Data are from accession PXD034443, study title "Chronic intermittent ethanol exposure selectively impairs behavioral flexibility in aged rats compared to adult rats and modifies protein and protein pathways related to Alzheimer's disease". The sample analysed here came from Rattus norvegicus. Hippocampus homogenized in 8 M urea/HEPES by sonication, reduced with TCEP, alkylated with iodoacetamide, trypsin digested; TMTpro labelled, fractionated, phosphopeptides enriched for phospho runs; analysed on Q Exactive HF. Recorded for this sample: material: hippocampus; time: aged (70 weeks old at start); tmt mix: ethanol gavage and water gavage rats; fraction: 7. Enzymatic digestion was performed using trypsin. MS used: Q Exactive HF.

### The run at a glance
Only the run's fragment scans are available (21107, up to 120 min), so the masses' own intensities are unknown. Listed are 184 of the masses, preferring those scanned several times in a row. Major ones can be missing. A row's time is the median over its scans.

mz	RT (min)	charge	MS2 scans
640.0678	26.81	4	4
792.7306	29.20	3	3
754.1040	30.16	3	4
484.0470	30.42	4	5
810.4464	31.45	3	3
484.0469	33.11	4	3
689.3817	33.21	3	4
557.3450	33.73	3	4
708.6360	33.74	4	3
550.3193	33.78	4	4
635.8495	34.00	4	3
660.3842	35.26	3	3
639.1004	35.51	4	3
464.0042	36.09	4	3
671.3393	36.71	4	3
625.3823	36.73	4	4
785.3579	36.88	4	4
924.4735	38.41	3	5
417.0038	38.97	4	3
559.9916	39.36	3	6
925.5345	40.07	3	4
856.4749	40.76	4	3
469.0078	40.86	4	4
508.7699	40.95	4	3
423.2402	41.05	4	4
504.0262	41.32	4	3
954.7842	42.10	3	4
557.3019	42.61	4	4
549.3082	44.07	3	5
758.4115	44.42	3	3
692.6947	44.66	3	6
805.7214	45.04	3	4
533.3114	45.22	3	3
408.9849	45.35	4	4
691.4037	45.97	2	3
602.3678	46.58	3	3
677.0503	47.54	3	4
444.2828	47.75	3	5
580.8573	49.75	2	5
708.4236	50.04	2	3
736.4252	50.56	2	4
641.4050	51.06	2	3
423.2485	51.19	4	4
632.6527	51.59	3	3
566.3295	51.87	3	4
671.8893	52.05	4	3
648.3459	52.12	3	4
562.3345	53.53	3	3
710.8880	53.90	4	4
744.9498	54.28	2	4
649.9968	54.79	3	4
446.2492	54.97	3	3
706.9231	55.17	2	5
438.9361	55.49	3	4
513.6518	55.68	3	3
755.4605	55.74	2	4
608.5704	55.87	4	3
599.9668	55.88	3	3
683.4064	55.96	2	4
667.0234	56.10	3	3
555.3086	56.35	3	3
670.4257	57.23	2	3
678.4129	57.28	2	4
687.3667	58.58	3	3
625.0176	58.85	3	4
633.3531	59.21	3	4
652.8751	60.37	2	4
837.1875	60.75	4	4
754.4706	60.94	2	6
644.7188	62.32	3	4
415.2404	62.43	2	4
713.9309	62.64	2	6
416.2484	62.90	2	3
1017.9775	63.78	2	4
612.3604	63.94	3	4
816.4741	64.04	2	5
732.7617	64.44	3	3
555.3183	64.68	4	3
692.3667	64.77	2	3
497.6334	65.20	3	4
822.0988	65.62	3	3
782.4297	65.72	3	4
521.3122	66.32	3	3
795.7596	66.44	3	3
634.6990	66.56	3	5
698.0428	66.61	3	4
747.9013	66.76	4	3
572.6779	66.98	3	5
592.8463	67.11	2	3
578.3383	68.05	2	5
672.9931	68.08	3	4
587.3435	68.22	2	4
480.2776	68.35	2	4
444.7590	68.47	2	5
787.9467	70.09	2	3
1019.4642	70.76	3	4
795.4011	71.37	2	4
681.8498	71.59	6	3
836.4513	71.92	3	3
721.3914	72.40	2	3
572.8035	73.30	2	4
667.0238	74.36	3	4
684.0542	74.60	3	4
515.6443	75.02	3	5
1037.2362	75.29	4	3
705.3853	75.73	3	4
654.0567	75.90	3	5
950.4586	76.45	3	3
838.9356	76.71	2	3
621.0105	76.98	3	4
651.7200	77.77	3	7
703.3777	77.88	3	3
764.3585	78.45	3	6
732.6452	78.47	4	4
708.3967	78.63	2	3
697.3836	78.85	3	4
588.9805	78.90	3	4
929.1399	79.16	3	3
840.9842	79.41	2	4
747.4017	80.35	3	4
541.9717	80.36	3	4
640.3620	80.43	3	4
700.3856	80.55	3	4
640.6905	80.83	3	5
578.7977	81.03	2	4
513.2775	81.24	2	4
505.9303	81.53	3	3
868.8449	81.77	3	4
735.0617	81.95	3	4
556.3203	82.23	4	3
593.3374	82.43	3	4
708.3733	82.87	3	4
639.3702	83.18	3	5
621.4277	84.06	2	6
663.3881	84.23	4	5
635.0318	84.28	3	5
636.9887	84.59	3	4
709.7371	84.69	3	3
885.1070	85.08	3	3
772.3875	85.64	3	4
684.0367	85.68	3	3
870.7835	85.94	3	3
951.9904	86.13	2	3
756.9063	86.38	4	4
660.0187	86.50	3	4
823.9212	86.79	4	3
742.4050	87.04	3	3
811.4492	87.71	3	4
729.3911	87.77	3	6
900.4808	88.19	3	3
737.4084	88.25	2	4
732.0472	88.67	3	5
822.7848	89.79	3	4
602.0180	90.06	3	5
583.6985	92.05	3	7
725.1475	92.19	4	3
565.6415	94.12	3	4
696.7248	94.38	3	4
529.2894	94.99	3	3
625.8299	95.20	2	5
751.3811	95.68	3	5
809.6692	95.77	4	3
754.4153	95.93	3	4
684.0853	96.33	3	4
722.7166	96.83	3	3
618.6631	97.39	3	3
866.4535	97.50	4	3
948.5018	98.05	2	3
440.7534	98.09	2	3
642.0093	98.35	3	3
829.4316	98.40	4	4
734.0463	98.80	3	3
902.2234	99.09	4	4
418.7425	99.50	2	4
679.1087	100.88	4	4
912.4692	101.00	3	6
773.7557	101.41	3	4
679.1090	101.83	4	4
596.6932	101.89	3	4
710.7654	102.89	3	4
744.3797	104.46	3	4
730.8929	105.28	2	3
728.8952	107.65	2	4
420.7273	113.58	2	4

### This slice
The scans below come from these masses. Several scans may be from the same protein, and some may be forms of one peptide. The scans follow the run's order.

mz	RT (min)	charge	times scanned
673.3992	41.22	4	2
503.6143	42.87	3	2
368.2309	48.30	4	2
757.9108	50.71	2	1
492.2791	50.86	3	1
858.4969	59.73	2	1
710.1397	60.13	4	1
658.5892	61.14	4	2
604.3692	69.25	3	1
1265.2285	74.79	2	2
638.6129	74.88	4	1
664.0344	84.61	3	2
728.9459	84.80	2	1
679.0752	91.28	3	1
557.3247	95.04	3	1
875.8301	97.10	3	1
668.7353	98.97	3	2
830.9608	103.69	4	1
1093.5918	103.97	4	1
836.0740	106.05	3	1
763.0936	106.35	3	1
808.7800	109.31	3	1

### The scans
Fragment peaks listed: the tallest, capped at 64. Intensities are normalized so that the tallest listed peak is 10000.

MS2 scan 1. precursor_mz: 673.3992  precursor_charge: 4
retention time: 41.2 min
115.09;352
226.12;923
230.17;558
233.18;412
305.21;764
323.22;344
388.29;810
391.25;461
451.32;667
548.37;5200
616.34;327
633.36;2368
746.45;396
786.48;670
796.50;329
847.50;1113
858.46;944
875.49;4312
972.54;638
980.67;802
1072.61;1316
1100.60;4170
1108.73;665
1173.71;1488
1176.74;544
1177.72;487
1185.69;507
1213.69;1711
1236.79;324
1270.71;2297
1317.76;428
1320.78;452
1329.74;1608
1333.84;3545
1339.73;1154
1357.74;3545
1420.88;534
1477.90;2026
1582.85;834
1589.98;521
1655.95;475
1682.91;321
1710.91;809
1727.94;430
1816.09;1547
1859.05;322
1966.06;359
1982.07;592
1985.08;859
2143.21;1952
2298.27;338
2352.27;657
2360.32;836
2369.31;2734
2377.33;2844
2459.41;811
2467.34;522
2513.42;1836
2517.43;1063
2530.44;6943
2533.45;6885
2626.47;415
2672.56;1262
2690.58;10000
Fragment matches: 451.32 = y1+, 548.37 = y2+, 980.67 = y3+, 1108.73 = y4+, 1236.79 = y5+, 1333.84 = y6+, 1420.88 = y7+, 1477.90 = y8+, 1816.09 = y11+, 633.36 = b3+, 746.45 = b4+, 875.49 = b5+, 972.54 = b6+, 1100.60 = b7+, 1213.69 = b8+, 1270.71 = b9+, 1357.74 = b10+, 1582.85 = b12+, 1710.91 = b13+, 2143.21 = b14+, 616.34 = b3-NH3+, 858.46 = b5-NH3+, 1339.73 = b10-H2O+, 847.50 = a5+, 1072.61 = a7+, 1185.69 = a8+, 1329.74 = a10+, 1682.91 = a13+, 2690.58 = precursor+, 226.12 = internal PQ, 786.48 = internal PQQK(+304.21), 305.21 = whole tag
Matches: {"(+304.21)-RGDLEPQLGSPQQK(+304.21)PK(+304.21)": "almost certain"}

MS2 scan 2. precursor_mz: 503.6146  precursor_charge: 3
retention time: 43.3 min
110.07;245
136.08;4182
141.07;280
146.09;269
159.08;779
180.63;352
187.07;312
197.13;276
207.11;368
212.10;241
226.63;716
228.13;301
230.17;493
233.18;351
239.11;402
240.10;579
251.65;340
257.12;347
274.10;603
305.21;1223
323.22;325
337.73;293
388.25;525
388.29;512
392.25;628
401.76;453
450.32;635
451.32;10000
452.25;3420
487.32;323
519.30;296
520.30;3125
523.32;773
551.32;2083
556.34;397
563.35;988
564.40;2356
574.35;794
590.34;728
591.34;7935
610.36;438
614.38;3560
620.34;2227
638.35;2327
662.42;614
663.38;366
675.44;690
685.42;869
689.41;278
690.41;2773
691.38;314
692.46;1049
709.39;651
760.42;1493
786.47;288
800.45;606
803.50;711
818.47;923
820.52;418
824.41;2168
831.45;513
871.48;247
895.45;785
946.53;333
Fragment matches: 451.32 = y1+, 614.38 = y2+, 685.42 = y3+, 800.45 = y4+, 871.48 = y5+, 452.25 = b1+, 551.32 = b2+, 638.35 = b3+, 709.39 = b4+, 824.41 = b5+, 895.45 = b6+, 487.32 = b2-CH4SO+, 574.35 = b3-CH4SO+, 620.34 = b3-H2O+, 691.38 = b4-H2O+, 760.42 = b5-CH4SO+, 831.45 = b6-CH4SO+, 523.32 = a2+, 610.36 = a3+, 141.07 = internal SA-H2O, 159.08 = internal SA, 187.07 = internal AD, 274.10 = internal SAD, 136.08 = Y immonium, 305.21 = whole tag
Matches: {"(+304.21)-M(+15.99)VSADAYK(+304.21)": "almost certain"}
Further peaks fit a co-eluting peptide: (+304.21)-SQAVQQLK(+304.21), charge 3, m/z 503.98; its peaks: 520.30 = b2+, 564.40 = y2+, 591.34 = b3+, 690.41 = b4+, 692.46 = y3+, 818.47 = b5+, 820.52 = y4+, 946.53 = b6+

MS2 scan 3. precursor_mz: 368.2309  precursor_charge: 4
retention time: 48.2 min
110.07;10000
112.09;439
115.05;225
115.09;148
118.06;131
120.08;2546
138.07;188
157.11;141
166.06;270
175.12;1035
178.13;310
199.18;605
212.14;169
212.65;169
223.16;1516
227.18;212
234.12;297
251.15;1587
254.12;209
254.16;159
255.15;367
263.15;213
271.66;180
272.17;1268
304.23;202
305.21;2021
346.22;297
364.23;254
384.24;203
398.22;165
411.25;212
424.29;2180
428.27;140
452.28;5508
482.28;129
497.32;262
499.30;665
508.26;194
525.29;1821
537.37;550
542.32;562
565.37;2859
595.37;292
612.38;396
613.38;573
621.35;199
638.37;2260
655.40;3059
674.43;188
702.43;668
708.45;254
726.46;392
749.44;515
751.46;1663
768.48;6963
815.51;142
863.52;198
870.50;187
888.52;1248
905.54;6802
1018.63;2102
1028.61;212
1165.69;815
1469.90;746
Fragment matches: 175.12 = y1+, 272.17 = y2+, 428.27 = y3+, 542.32 = y4+, 271.66 = y4++, 655.40 = y5+, 768.48 = y6+, 905.54 = y7+, 1018.63 = y8+, 452.28 = b1+, 565.37 = b2+, 702.43 = b3+, 815.51 = b4+, 157.11 = y1-H2O+, 254.16 = y2-H2O+, 255.15 = y2-NH3+, 411.25 = y3-NH3+, 525.29 = y4-NH3+, 263.15 = y4-NH3++, 638.37 = y5-NH3+, 751.46 = y6-NH3+, 888.52 = y7-NH3+, 424.29 = a1+, 537.37 = a2+, 674.43 = a3+, 1469.90 = precursor+, 199.18 = internal LL-CO, 223.16 = internal LH-CO, 227.18 = internal LL, 251.15 = internal LH, 364.23 = internal LHL, 384.24 = internal LNR, 497.32 = internal LLNR, 110.07 = H immonium, 112.09 = R-NH3 immonium, 120.08 = F immonium, 305.21 = whole tag
Matches: {"(+304.21)-FLHLLNRPR": "almost certain"}

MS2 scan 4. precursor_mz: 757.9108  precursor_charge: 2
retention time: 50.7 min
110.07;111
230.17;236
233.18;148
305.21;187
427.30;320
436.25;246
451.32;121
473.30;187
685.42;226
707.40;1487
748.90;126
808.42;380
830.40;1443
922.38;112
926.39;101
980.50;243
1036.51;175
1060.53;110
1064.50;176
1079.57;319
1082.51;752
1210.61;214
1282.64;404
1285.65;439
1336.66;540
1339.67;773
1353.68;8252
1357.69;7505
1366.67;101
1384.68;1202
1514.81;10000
Fragment matches: 451.32 = y1+, 685.42 = y3+, 980.50 = y6+, 1079.57 = y7+, 436.25 = b1+, 830.40 = b5+, 1064.50 = b7+, 1036.51 = a7+, 748.90 = precursor-H2O++, 1514.81 = precursor+, 305.21 = whole tag
Matches: {"(+304.21)-MVSADAYK(+304.21) with a sodium ion in place of a proton (+21.982 Da) (unlocalised)": "about even"}

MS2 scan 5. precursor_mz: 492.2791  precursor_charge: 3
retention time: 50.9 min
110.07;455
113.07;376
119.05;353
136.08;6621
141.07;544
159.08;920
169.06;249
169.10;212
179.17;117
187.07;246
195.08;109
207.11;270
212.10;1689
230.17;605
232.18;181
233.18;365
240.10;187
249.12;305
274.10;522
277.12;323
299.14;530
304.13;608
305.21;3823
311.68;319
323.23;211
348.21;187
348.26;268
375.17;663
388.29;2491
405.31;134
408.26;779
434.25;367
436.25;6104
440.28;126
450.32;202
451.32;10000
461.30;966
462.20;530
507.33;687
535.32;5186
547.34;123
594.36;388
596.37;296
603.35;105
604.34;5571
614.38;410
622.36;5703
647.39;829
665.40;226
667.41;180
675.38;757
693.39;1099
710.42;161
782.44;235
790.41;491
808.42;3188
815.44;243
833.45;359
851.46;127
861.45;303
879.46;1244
Fragment matches: none made
Matches: unassigned

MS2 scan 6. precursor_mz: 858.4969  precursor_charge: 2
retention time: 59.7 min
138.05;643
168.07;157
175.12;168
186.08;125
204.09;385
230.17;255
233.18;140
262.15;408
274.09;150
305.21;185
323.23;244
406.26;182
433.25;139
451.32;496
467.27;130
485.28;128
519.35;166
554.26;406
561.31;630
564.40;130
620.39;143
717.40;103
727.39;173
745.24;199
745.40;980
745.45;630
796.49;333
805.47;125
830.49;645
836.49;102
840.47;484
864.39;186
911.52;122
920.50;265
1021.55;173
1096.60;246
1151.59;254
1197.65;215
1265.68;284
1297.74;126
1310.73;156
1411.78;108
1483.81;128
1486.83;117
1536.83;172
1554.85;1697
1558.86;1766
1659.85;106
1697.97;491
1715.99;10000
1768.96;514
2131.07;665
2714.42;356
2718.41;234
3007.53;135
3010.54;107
Fragment matches: 451.32 = y1+, 564.40 = y2+, 796.49 = y4+, 911.52 = y5+, 1096.60 = y7+, 1197.65 = y8+, 1310.73 = y9+, 406.26 = b1+, 519.35 = b2+, 620.39 = b3+, 805.47 = b5+, 920.50 = b6+, 1021.55 = b7+, 1265.68 = b9+, 1715.99 = precursor+, 305.21 = whole tag
Matches: {"(+304.21)-TLTGQDTMLK(+304.21)": "highly likely"}

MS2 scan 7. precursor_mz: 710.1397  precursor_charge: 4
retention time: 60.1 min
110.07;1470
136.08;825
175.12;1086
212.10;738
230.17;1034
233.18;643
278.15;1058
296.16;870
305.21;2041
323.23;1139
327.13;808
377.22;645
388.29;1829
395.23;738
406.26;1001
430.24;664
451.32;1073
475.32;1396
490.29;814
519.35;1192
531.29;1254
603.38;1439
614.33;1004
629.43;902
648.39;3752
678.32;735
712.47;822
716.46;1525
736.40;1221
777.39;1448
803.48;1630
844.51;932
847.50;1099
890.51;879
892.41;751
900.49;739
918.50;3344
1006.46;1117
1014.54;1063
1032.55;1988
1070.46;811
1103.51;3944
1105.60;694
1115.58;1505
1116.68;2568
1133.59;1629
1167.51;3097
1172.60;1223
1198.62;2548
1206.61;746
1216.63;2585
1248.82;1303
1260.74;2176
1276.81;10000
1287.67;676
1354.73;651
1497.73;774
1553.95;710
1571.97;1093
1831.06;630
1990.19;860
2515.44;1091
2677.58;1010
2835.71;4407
Fragment matches: 175.12 = y1+, 430.24 = y4+, 531.29 = y5+, 678.32 = y6+, 1070.46 = y9+, 1167.51 = y10+, 406.26 = b1+, 519.35 = b2+, 648.39 = b3+, 844.51 = b5+, 1276.81 = b6+, 1571.97 = b9+, 614.33 = y6-CH4SO+, 777.39 = y7-CH4SO+, 892.41 = y8-CH4SO+, 1006.46 = y9-CH4SO+, 1103.51 = y10-CH4SO+, 1497.73 = y14-CH4SO+, 1553.95 = b9-H2O+, 1248.82 = a6+, 278.15 = internal PPT-H2O, 296.16 = internal PPT, 327.13 = internal PND, 395.23 = internal PPTV, 629.43 = internal PVK(+304.21), 136.08 = Y immonium, 305.21 = whole tag
Matches: {"(+304.21)-TLEPVK(+304.21)PPTVPNDYM(+15.99)TSPAR": "almost certain"}

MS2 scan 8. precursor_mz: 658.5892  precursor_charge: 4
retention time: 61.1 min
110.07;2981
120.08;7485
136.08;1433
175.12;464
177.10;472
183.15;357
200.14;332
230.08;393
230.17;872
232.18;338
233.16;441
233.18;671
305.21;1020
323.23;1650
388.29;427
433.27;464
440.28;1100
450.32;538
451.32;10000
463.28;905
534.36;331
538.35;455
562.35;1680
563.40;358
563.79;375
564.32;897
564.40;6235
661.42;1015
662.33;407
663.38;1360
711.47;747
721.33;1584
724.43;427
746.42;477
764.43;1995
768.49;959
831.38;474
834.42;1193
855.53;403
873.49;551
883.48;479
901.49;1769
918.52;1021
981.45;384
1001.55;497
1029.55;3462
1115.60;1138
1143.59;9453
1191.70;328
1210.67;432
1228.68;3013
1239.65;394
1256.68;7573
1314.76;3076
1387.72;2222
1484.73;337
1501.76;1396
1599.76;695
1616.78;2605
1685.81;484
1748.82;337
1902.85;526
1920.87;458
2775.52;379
Fragment matches: 451.32 = y1+, 564.40 = y2+, 711.47 = y3+, 768.49 = y4+, 855.53 = y5+, 433.27 = b2+, 564.32 = b3+, 663.38 = b4+, 764.43 = b5+, 901.49 = b6+, 1029.55 = b7+, 1143.59 = b8+, 1256.68 = b9+, 1387.72 = b10+, 1501.76 = b11+, 1616.78 = b12+, 1920.87 = b15+, 746.42 = b5-H2O+, 883.48 = b6-H2O+, 563.79 = b8-NH3++, 1239.65 = b9-NH3+, 1484.73 = b11-NH3+, 1599.76 = b12-NH3+, 1902.85 = b15-H2O+, 873.49 = a6+, 1001.55 = a7+, 1115.60 = a8+, 1228.68 = a9+, 230.08 = internal ND, 110.07 = H immonium, 120.08 = F immonium, 305.21 = whole tag
Matches: {"(+304.21)-GAMVTHQNIMNDC(+57.02)SGFIK(+304.21)": "almost certain"}

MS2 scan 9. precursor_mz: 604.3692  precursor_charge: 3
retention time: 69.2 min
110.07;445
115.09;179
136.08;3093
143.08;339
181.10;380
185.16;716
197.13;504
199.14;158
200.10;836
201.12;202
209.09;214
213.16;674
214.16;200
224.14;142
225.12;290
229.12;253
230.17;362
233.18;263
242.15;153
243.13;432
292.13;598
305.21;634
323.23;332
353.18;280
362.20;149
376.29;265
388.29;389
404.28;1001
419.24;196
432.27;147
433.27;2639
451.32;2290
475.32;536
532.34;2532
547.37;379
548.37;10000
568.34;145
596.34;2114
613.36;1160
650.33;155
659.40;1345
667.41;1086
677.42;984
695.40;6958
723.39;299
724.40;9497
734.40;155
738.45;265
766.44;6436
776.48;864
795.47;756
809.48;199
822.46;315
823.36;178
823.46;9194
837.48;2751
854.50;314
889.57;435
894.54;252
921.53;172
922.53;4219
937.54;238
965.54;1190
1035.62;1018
Fragment matches: 451.32 = y1+, 548.37 = y2+, 677.42 = y3+, 776.48 = y4+, 889.57 = y5+, 433.27 = b1+, 596.34 = b2+, 724.40 = b3+, 823.46 = b4+, 922.53 = b5+, 1035.62 = b6+, 659.40 = y3-H2O+, 568.34 = a2+, 795.47 = a4+, 894.54 = a5+, 185.16 = internal VL-CO, 199.14 = internal VV, 201.12 = internal VE-CO, 213.16 = internal VL, 229.12 = internal VE, 292.13 = internal YQ, 136.08 = Y immonium, 305.21 = whole tag
Matches: {"(+304.21)-QYQVVLVEPK(+304.21)": "almost certain"}

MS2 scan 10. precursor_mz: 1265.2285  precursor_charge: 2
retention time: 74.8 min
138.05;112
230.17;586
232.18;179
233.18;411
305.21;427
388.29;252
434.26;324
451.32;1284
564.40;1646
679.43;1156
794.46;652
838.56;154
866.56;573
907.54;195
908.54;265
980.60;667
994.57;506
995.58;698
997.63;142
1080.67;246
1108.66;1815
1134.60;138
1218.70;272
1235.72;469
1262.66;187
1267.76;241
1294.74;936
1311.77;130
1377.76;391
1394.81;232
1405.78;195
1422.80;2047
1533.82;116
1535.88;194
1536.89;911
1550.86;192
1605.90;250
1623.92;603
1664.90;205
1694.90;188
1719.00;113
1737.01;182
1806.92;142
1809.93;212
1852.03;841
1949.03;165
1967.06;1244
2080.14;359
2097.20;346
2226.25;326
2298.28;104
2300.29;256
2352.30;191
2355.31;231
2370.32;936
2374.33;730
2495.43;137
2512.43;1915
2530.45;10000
Fragment matches: 451.32 = y1+, 564.40 = y2+, 679.43 = y3+, 794.46 = y4+, 907.54 = y5+, 994.57 = y6+, 1235.72 = y8+, 434.26 = b1+, 866.56 = b2+, 980.60 = b3+, 1108.66 = b4+, 1294.74 = b5+, 1422.80 = b6+, 1535.88 = b7+, 1218.70 = y8-NH3+, 1405.78 = b6-NH3+, 1949.03 = b11-NH3+, 838.56 = a2+, 1080.67 = a4+, 1394.81 = a6+, 305.21 = whole tag
Matches: {"(+304.21)-EK(+304.21)NQWQLSLDDLK(+304.21)": "almost certain"}

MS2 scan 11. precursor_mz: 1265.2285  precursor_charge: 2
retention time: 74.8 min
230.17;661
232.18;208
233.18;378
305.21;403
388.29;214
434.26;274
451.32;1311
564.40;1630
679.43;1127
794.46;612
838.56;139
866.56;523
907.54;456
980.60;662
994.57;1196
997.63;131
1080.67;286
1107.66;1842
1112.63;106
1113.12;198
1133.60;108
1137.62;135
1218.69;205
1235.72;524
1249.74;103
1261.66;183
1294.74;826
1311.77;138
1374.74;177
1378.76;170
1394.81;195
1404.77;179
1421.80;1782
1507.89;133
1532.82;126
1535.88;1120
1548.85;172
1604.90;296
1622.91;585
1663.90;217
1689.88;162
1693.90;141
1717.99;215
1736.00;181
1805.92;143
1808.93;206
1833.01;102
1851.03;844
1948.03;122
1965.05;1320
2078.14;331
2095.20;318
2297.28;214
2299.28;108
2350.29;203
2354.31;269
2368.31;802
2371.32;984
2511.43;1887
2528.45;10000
Same precursor as scan 10 and at about the same time. Shared peaks include scan 10's b7+, y1+, y2+, y3+, y4+, y5+, y6+ and y8+.
Fragment matches: 451.32 = y1+, 564.40 = y2+, 679.43 = y3+, 794.46 = y4+, 907.54 = y5+, 994.57 = y6+, 1107.66 = y7+, 1235.72 = y8+, 1421.80 = y9+, 1663.90 = y11+, 434.26 = b1+, 866.56 = b2+, 980.60 = b3+, 1294.74 = b5+, 1535.88 = b7+, 1622.91 = b8+, 1736.00 = b9+, 1851.03 = b10+, 1218.69 = y8-NH3+, 1532.82 = y10-NH3+, 1604.90 = b8-H2O+, 1717.99 = b9-H2O+, 1833.01 = b10-H2O+, 1948.03 = b11-H2O+, 838.56 = a2+, 1507.89 = a7+, 305.21 = whole tag
Matches: {"(+304.21)-EK(+304.21)NQWQLSLDDLK(+304.21)": "almost certain"}

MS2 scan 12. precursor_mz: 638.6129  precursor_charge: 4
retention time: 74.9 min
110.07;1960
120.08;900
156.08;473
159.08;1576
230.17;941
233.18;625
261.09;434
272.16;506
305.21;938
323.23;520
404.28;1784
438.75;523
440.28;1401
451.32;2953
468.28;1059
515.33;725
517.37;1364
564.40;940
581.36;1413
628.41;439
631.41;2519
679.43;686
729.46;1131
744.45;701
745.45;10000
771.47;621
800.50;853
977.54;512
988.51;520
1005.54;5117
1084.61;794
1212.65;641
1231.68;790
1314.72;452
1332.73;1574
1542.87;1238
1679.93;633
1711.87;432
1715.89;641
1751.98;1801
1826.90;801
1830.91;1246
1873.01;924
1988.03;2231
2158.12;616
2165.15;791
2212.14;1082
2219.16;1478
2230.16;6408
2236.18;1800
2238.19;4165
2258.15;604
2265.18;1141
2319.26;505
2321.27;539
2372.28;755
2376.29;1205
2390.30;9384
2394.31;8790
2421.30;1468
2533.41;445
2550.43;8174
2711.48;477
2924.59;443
Fragment matches: none made
Matches: no reliable match

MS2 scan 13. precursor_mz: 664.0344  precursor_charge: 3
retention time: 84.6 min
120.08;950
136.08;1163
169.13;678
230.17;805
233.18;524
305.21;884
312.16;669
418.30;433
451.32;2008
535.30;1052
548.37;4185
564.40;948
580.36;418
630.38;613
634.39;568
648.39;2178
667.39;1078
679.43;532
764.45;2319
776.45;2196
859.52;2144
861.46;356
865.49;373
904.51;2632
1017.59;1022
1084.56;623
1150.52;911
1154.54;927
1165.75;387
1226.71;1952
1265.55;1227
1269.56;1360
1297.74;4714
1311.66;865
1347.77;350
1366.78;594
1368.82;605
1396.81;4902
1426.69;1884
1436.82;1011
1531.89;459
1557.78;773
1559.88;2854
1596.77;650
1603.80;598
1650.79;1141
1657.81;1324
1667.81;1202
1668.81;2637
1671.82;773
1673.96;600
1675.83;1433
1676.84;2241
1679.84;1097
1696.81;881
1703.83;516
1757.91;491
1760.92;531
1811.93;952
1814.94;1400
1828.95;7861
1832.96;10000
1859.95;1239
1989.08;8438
Fragment matches: none made
Matches: no peptide assigned

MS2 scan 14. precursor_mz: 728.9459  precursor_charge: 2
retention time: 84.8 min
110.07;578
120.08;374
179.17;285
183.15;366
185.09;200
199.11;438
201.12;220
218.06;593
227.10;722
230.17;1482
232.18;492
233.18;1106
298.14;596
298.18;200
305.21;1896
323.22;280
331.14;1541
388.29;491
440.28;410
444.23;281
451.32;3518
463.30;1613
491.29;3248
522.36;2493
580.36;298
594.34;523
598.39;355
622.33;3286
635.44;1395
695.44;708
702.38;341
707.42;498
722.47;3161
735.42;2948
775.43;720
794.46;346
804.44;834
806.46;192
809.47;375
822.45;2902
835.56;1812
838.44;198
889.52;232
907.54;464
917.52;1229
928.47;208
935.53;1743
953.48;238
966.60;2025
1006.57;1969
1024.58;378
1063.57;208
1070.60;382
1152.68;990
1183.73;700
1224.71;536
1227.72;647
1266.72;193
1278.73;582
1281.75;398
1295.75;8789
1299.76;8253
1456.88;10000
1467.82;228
Fragment matches: 451.32 = y1+, 522.36 = y2+, 635.44 = y3+, 722.47 = y4+, 835.56 = y5+, 966.60 = y6+, 491.29 = b1+, 622.33 = b2+, 735.42 = b3+, 822.45 = b4+, 935.53 = b5+, 1006.57 = b6+, 804.44 = b4-H2O+, 917.52 = b5-H2O+, 463.30 = a1+, 594.34 = a2+, 707.42 = a3+, 794.46 = a4+, 907.54 = a5+, 1456.88 = precursor+, 201.12 = internal LS, 305.21 = whole tag
Matches: {"(+304.21)-WMLSLAK(+304.21)": "almost certain"}

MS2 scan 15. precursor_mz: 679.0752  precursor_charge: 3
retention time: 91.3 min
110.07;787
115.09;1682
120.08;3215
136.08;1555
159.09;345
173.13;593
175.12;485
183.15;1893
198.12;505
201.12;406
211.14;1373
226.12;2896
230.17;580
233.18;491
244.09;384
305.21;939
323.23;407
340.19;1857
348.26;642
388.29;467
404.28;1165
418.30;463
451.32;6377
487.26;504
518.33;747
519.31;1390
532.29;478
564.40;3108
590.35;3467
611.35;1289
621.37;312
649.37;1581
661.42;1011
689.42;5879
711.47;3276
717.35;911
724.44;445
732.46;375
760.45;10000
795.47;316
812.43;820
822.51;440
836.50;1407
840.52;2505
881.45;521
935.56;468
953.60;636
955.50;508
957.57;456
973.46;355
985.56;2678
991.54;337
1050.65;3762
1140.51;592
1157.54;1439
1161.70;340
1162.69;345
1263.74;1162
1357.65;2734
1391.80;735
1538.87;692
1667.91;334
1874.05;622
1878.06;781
Fragment matches: 451.32 = y1+, 564.40 = y2+, 711.47 = y3+, 840.52 = y4+, 953.60 = y5+, 1050.65 = y6+, 404.28 = b1+, 519.31 = b2+, 590.35 = b3+, 689.42 = b4+, 760.45 = b5+, 985.56 = b7+, 822.51 = y4-H2O+, 1161.70 = y7-NH3+, 661.42 = a4+, 732.46 = a5+, 957.57 = a7+, 183.15 = internal PL-CO, 198.12 = internal PQ-CO, 211.14 = internal PL, 226.12 = internal PQ, 340.19 = internal PLE, 487.26 = internal PLEF, 120.08 = F immonium, 305.21 = whole tag, 1162.69 = y7-NH3+ iso1
Matches: {"(+304.21)-VDAVAPQPLEFLK(+304.21)": "almost certain"}

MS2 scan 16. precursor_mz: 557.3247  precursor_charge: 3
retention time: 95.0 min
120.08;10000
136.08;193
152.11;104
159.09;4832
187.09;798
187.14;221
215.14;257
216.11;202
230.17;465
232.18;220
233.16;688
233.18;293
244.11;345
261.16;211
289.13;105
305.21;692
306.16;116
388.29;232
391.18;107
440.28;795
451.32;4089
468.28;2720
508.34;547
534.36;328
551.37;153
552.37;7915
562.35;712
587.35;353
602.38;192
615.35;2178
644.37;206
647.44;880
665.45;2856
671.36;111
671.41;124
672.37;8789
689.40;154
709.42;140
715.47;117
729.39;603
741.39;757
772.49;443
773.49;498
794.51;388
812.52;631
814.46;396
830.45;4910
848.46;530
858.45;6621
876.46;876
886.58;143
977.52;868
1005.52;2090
Fragment matches: 451.32 = y1+, 552.37 = y2+, 665.45 = y3+, 812.52 = y4+, 468.28 = b1+, 615.35 = b2+, 672.37 = b3+, 858.45 = b4+, 1005.52 = b5+, 534.36 = y2-H2O+, 647.44 = y3-H2O+, 794.51 = y4-H2O+, 440.28 = a1+, 587.35 = a2+, 644.37 = a3+, 830.45 = a4+, 977.52 = a5+, 187.14 = internal LT-CO, 215.14 = internal LT, 216.11 = internal GW-CO, 233.16 = internal FL-CO, 244.11 = internal GW, 261.16 = internal FL, 391.18 = internal FGW, 120.08 = F immonium, 136.08 = Y immonium, 159.09 = W immonium, 305.21 = whole tag
Matches: {"(+304.21)-YFGWFLTK(+304.21)": "almost certain"}

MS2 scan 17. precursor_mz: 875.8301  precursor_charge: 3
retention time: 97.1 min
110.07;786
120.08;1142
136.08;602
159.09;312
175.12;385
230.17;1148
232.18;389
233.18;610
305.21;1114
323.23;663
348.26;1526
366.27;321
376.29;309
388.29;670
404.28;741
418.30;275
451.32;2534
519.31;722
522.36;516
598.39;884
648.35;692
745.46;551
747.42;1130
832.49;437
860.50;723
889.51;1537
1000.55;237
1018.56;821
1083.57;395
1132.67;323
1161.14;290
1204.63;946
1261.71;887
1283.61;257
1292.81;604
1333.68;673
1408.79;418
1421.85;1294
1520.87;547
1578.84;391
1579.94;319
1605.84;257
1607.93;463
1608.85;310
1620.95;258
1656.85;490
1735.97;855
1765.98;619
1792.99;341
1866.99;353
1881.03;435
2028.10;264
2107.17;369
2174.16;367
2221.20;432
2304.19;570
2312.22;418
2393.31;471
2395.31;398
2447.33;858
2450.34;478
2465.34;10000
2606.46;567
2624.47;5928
Fragment matches: 451.32 = y1+, 598.39 = y2+, 745.46 = y3+, 832.49 = y4+, 889.51 = y5+, 1018.56 = y6+, 1204.63 = y7+, 1333.68 = y8+, 1765.98 = y9+, 2107.17 = y12+, 404.28 = b1+, 519.31 = b2+, 648.35 = b3+, 747.42 = b4+, 860.50 = b5+, 1292.81 = b6+, 1421.85 = b7+, 1607.93 = b8+, 1881.03 = b11+, 2028.10 = b12+, 1000.55 = y6-H2O+, 376.29 = a1+, 1579.94 = a8+, 120.08 = F immonium, 159.09 = W immonium, 305.21 = whole tag
Matches: {"(+304.21)-VDEVIK(+304.21)EWEGSFFK(+304.21)": "almost certain"}

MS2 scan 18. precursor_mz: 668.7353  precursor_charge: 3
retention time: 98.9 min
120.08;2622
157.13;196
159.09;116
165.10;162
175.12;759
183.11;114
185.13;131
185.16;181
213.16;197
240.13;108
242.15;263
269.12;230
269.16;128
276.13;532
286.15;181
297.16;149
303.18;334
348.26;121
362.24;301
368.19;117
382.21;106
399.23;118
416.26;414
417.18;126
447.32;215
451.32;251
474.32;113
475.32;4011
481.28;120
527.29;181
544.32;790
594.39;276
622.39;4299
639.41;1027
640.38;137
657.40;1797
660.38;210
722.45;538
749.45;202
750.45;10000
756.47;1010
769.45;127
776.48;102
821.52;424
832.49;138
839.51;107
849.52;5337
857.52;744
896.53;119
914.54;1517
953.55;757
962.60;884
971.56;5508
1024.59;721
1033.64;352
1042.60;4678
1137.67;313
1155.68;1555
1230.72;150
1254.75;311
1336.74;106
Fragment matches: 175.12 = y1+, 303.18 = y2+, 416.26 = y3+, 544.32 = y4+, 657.40 = y5+, 756.47 = y6+, 857.52 = y7+, 914.54 = y8+, 971.56 = y9+, 1042.60 = y10+, 1155.68 = y11+, 1254.75 = y12+, 362.24 = b1+, 475.32 = b2+, 622.39 = b3+, 750.45 = b4+, 849.52 = b5+, 962.60 = b6+, 1033.64 = b7+, 286.15 = y2-NH3+, 399.23 = y3-NH3+, 527.29 = y4-NH3+, 640.38 = y5-NH3+, 839.51 = y7-H2O+, 896.53 = y8-H2O+, 953.55 = y9-H2O+, 1024.59 = y10-H2O+, 1137.67 = y11-H2O+, 832.49 = b5-NH3+, 1230.72 = b10-H2O+, 447.32 = a2+, 594.39 = a3+, 722.45 = a4+, 821.52 = a5+, 157.13 = internal LA-CO, 185.13 = internal LA, 185.16 = internal VL-CO, 213.16 = internal VL, 242.15 = internal LQ, 276.13 = internal FQ, 120.08 = F immonium
Matches: {"(+304.21)-GLFQVLAGGTVLQLQR": "almost certain"}

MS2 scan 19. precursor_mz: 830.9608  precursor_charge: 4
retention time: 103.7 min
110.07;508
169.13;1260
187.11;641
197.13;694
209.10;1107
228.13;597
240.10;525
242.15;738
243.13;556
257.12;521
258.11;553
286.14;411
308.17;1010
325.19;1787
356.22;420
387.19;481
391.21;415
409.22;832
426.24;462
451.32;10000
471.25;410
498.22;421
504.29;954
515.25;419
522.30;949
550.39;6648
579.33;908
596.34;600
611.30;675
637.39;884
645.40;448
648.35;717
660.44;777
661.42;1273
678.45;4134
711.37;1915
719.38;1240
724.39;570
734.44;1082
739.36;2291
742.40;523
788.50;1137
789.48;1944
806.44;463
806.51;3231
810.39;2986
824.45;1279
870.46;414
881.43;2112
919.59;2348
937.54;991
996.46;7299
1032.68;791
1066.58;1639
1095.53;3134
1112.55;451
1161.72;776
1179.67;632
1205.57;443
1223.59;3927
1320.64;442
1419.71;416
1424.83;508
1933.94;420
Fragment matches: 451.32 = y1+, 550.39 = y2+, 678.45 = y3+, 806.51 = y4+, 919.59 = y5+, 1032.68 = y6+, 1161.72 = y7+, 209.10 = b2+, 308.17 = b3+, 409.22 = b4+, 522.30 = b5+, 579.33 = b6+, 739.36 = b7+, 810.39 = b8+, 881.43 = b9+, 996.46 = b10+, 1095.53 = b11+, 1223.59 = b12+, 1320.64 = b13+, 1419.71 = b14+, 1933.94 = b19+, 660.44 = y3-H2O+, 661.42 = y3-NH3+, 788.50 = y4-H2O+, 789.48 = y4-NH3+, 391.21 = b4-H2O+, 504.29 = b5-H2O+, 1205.57 = b12-H2O+, 169.13 = internal PV-CO, 197.13 = internal PV, 228.13 = internal VQ, 242.15 = internal LQ, 243.13 = internal LE, 257.12 = internal QQ, 258.11 = internal AAD, 286.14 = internal ADV, 325.19 = internal VQP, 356.22 = internal LLE, 387.19 = internal TGLD, 426.24 = internal PVQT, 471.25 = internal DLLE, 596.34 = internal PVQTGL, 110.07 = H immonium
Matches: {"AHVTLGC(+57.02)AADVQPVQTGLDLLEILQQVK(+304.21)": "almost certain"}

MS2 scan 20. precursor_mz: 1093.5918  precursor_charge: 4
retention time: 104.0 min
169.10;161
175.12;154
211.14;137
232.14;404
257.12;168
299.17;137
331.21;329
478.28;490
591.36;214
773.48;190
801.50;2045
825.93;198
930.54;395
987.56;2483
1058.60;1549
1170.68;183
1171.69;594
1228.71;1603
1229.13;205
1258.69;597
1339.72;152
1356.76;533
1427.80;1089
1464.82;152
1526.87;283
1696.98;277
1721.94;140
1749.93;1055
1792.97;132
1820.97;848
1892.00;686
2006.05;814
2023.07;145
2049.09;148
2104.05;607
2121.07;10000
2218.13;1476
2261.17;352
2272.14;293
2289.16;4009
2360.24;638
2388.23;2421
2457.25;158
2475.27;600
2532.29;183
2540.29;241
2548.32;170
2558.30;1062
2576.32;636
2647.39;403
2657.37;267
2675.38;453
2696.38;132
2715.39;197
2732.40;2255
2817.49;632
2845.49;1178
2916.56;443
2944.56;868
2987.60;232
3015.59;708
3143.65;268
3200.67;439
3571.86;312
Fragment matches: 773.48 = b4+, 1170.68 = b8+, 1464.82 = b10+, 1171.69 = b8+ iso1
Matches: {"(+304.21)-LQLNPTQAFFLLVNQHSMVSVSTPIADIYEQEK(+304.21) as its M+2 isotope": "about even"}

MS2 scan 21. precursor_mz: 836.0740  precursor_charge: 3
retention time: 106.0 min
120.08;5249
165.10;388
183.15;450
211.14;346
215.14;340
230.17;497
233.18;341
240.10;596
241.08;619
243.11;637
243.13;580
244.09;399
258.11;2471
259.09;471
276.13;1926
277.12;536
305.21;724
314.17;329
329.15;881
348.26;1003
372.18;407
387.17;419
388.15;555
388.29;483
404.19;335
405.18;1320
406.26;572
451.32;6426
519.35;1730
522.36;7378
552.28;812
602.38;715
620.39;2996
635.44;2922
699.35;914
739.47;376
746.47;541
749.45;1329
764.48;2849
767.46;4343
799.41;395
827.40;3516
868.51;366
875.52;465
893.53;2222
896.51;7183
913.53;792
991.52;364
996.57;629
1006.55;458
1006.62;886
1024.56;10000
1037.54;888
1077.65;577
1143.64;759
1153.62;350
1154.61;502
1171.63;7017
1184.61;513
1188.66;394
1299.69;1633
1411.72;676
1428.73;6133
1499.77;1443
Fragment matches: 552.28 = b2+, 699.35 = b3+, 827.40 = b4+, 1037.54 = b6+, 1184.61 = b7+, 243.11 = y2-H2O+, 244.09 = y2-NH3+, 799.41 = a4+, 120.08 = F immonium, 305.21 = whole tag
Matches: {"(+304.21)-SC(+57.02)FQPLFQFGDMQEIIQN": "more likely than not"}

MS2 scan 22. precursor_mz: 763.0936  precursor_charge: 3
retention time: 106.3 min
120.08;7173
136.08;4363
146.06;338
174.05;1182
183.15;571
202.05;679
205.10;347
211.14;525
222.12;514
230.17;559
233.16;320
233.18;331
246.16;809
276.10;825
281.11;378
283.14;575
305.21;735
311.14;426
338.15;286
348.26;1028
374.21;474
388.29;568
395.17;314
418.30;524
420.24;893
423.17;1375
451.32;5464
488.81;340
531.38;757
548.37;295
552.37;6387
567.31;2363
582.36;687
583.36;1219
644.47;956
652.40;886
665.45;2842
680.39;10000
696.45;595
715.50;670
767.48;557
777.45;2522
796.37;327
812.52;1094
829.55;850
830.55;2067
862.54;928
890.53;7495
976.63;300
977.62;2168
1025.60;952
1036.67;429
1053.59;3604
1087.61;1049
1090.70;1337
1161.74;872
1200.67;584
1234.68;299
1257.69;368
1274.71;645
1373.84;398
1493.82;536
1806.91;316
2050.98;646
Relative to scan 16, the neutral mass is about 617.31 Da heavier. Shared peaks include scan 16's y1+, y2+, y3+ and y4+.
Fragment matches: 451.32 = y1+, 552.37 = y2+, 665.45 = y3+, 812.52 = y4+, 1087.61 = y6+, 1234.68 = y7+, 420.24 = b1+, 567.31 = b2+, 680.39 = b3+, 777.45 = b4+, 890.53 = b5+, 1053.59 = b6+, 1200.67 = b7+, 1257.69 = b8+, 652.40 = a3+, 862.54 = a5+, 1025.60 = a6+, 183.15 = internal LP-CO, 205.10 = internal FG, 211.14 = internal LP, 276.10 = internal GW(+31.99), 283.14 = internal YF-CO, 311.14 = internal YF, 374.21 = internal PLY, 423.17 = internal FGW(+31.99), 796.37 = internal PLYFGW(+31.99), 120.08 = F immonium, 136.08 = Y immonium, 305.21 = whole tag
Matches: {"(+304.21)-DFLPLYFGW(+31.99)FLTK(+304.21)": "highly likely"}

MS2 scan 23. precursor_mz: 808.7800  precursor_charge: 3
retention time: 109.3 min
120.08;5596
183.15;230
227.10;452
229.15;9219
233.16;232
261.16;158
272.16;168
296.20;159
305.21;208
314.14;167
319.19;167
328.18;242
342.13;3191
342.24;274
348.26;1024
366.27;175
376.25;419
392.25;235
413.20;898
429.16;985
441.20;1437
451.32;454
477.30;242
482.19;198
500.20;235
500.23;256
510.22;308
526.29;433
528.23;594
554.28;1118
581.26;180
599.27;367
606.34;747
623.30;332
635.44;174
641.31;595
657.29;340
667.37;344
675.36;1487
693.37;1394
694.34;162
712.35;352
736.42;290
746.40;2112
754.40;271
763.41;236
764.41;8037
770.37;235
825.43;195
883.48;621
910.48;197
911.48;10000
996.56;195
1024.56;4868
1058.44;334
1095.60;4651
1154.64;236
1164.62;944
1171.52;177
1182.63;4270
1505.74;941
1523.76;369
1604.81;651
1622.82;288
Fragment matches: 229.15 = y2+, 342.24 = y3+, 376.25 = b1+, 477.30 = b2+, 606.34 = b3+, 693.37 = b4+, 764.41 = b5+, 911.48 = b6+, 1024.56 = b7+, 1095.60 = b8+, 1182.63 = b9+, 1523.76 = b12+, 1622.82 = b13+, 675.36 = b4-H2O+, 746.40 = b5-H2O+, 1164.62 = b9-H2O+, 1505.74 = b12-H2O+, 1604.81 = b13-H2O+, 348.26 = a1+, 883.48 = a6+, 996.56 = a7+, 1154.64 = a9+, 227.10 = internal PE, 233.16 = internal FI-CO, 261.16 = internal FI, 272.16 = internal IAS, 314.14 = internal SPE, 342.13 = internal PED, 429.16 = internal SPED, 441.20 = internal PEDV, 554.28 = internal PEDVL, 667.37 = internal PEDVLI, 120.08 = F immonium, 305.21 = whole tag
Matches: {"(+304.21)-ATESAFIASPEDVLISFLPL": "almost certain"}

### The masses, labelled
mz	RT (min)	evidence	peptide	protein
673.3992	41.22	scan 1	(+304.21)-RGDLEPQLGSPQQK(+304.21)PK(+304.21)	Vwa8
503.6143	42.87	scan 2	(+304.21)-M(+15.99)VSADAYK(+304.21)	Cnp
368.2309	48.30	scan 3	(+304.21)-FLHLLNRPR	Vwa8
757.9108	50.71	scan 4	(+304.21)-MVSADAYK(+304.21) + a sodium ion in place of a proton (+21.982 Da) (site open) (only a guess)	Cnp, if the peptide is right
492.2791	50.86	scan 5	no label	-
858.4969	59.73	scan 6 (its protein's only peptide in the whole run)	(+304.21)-TLTGQDTMLK(+304.21)	Kctd13 (rests on one peptide)
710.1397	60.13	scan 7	(+304.21)-TLEPVK(+304.21)PPTVPNDYM(+15.99)TSPAR	Abi1
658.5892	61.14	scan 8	(+304.21)-GAMVTHQNIMNDC(+57.02)SGFIK(+304.21)	Acsl1
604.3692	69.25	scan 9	(+304.21)-QYQVVLVEPK(+304.21)	Cnp
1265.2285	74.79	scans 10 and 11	(+304.21)-EK(+304.21)NQWQLSLDDLK(+304.21)	Cnp
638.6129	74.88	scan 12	no label	-
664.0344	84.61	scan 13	no label	-
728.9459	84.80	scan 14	(+304.21)-WMLSLAK(+304.21)	Cnp
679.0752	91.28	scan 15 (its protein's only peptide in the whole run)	(+304.21)-VDAVAPQPLEFLK(+304.21)	Flywch1 (rests on one peptide)
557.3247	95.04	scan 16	(+304.21)-YFGWFLTK(+304.21)	Cnp
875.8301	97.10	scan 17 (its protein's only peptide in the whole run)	(+304.21)-VDEVIK(+304.21)EWEGSFFK(+304.21)	Krt222 (rests on one peptide)
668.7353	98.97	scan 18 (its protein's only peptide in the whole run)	(+304.21)-GLFQVLAGGTVLQLQR	C1qa (rests on one peptide)
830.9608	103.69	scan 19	AHVTLGC(+57.02)AADVQPVQTGLDLLEILQQVK(+304.21)	Cnp
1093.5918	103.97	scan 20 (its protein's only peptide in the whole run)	(+304.21)-LQLNPTQAFFLLVNQHSMVSVSTPIADIYEQEK(+304.21) as its M+2 isotope (uncertain)	Map1lc3a, if the peptide is right (rests on one peptide)
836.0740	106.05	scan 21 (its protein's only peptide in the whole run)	(+304.21)-SC(+57.02)FQPLFQFGDMQEIIQN (uncertain)	Ndrg2, if the peptide is right (rests on one peptide)
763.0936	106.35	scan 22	(+304.21)-DFLPLYFGW(+31.99)FLTK(+304.21)	Cnp
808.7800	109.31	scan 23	(+304.21)-ATESAFIASPEDVLISFLPL	Acsl1

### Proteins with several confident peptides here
- Scans 1 and 3: 2 peptides of von Willebrand factor A domain-containing protein 8 (Vwa8, A0A0G2K3W1). These scans cover residues 793-801 and 1698-1713 of its 1905 residues.
- Scans 2, 9, 10, 11, 14, 16, 19 and 22: 7 peptides of 2',3'-cyclic-nucleotide 3'-phosphodiesterase (Cnp, P13233). These scans cover residues 80-87, 141-150, 162-174, 183-195, 328-355 and 379-385 of its 420 residues. Scan 4 may belong here too.
- Scans 8 and 23: 2 peptides of Long-chain-fatty-acid--CoA ligase 1 (Acsl1, P18163). These scans cover residues 286-323 of its 699 residues.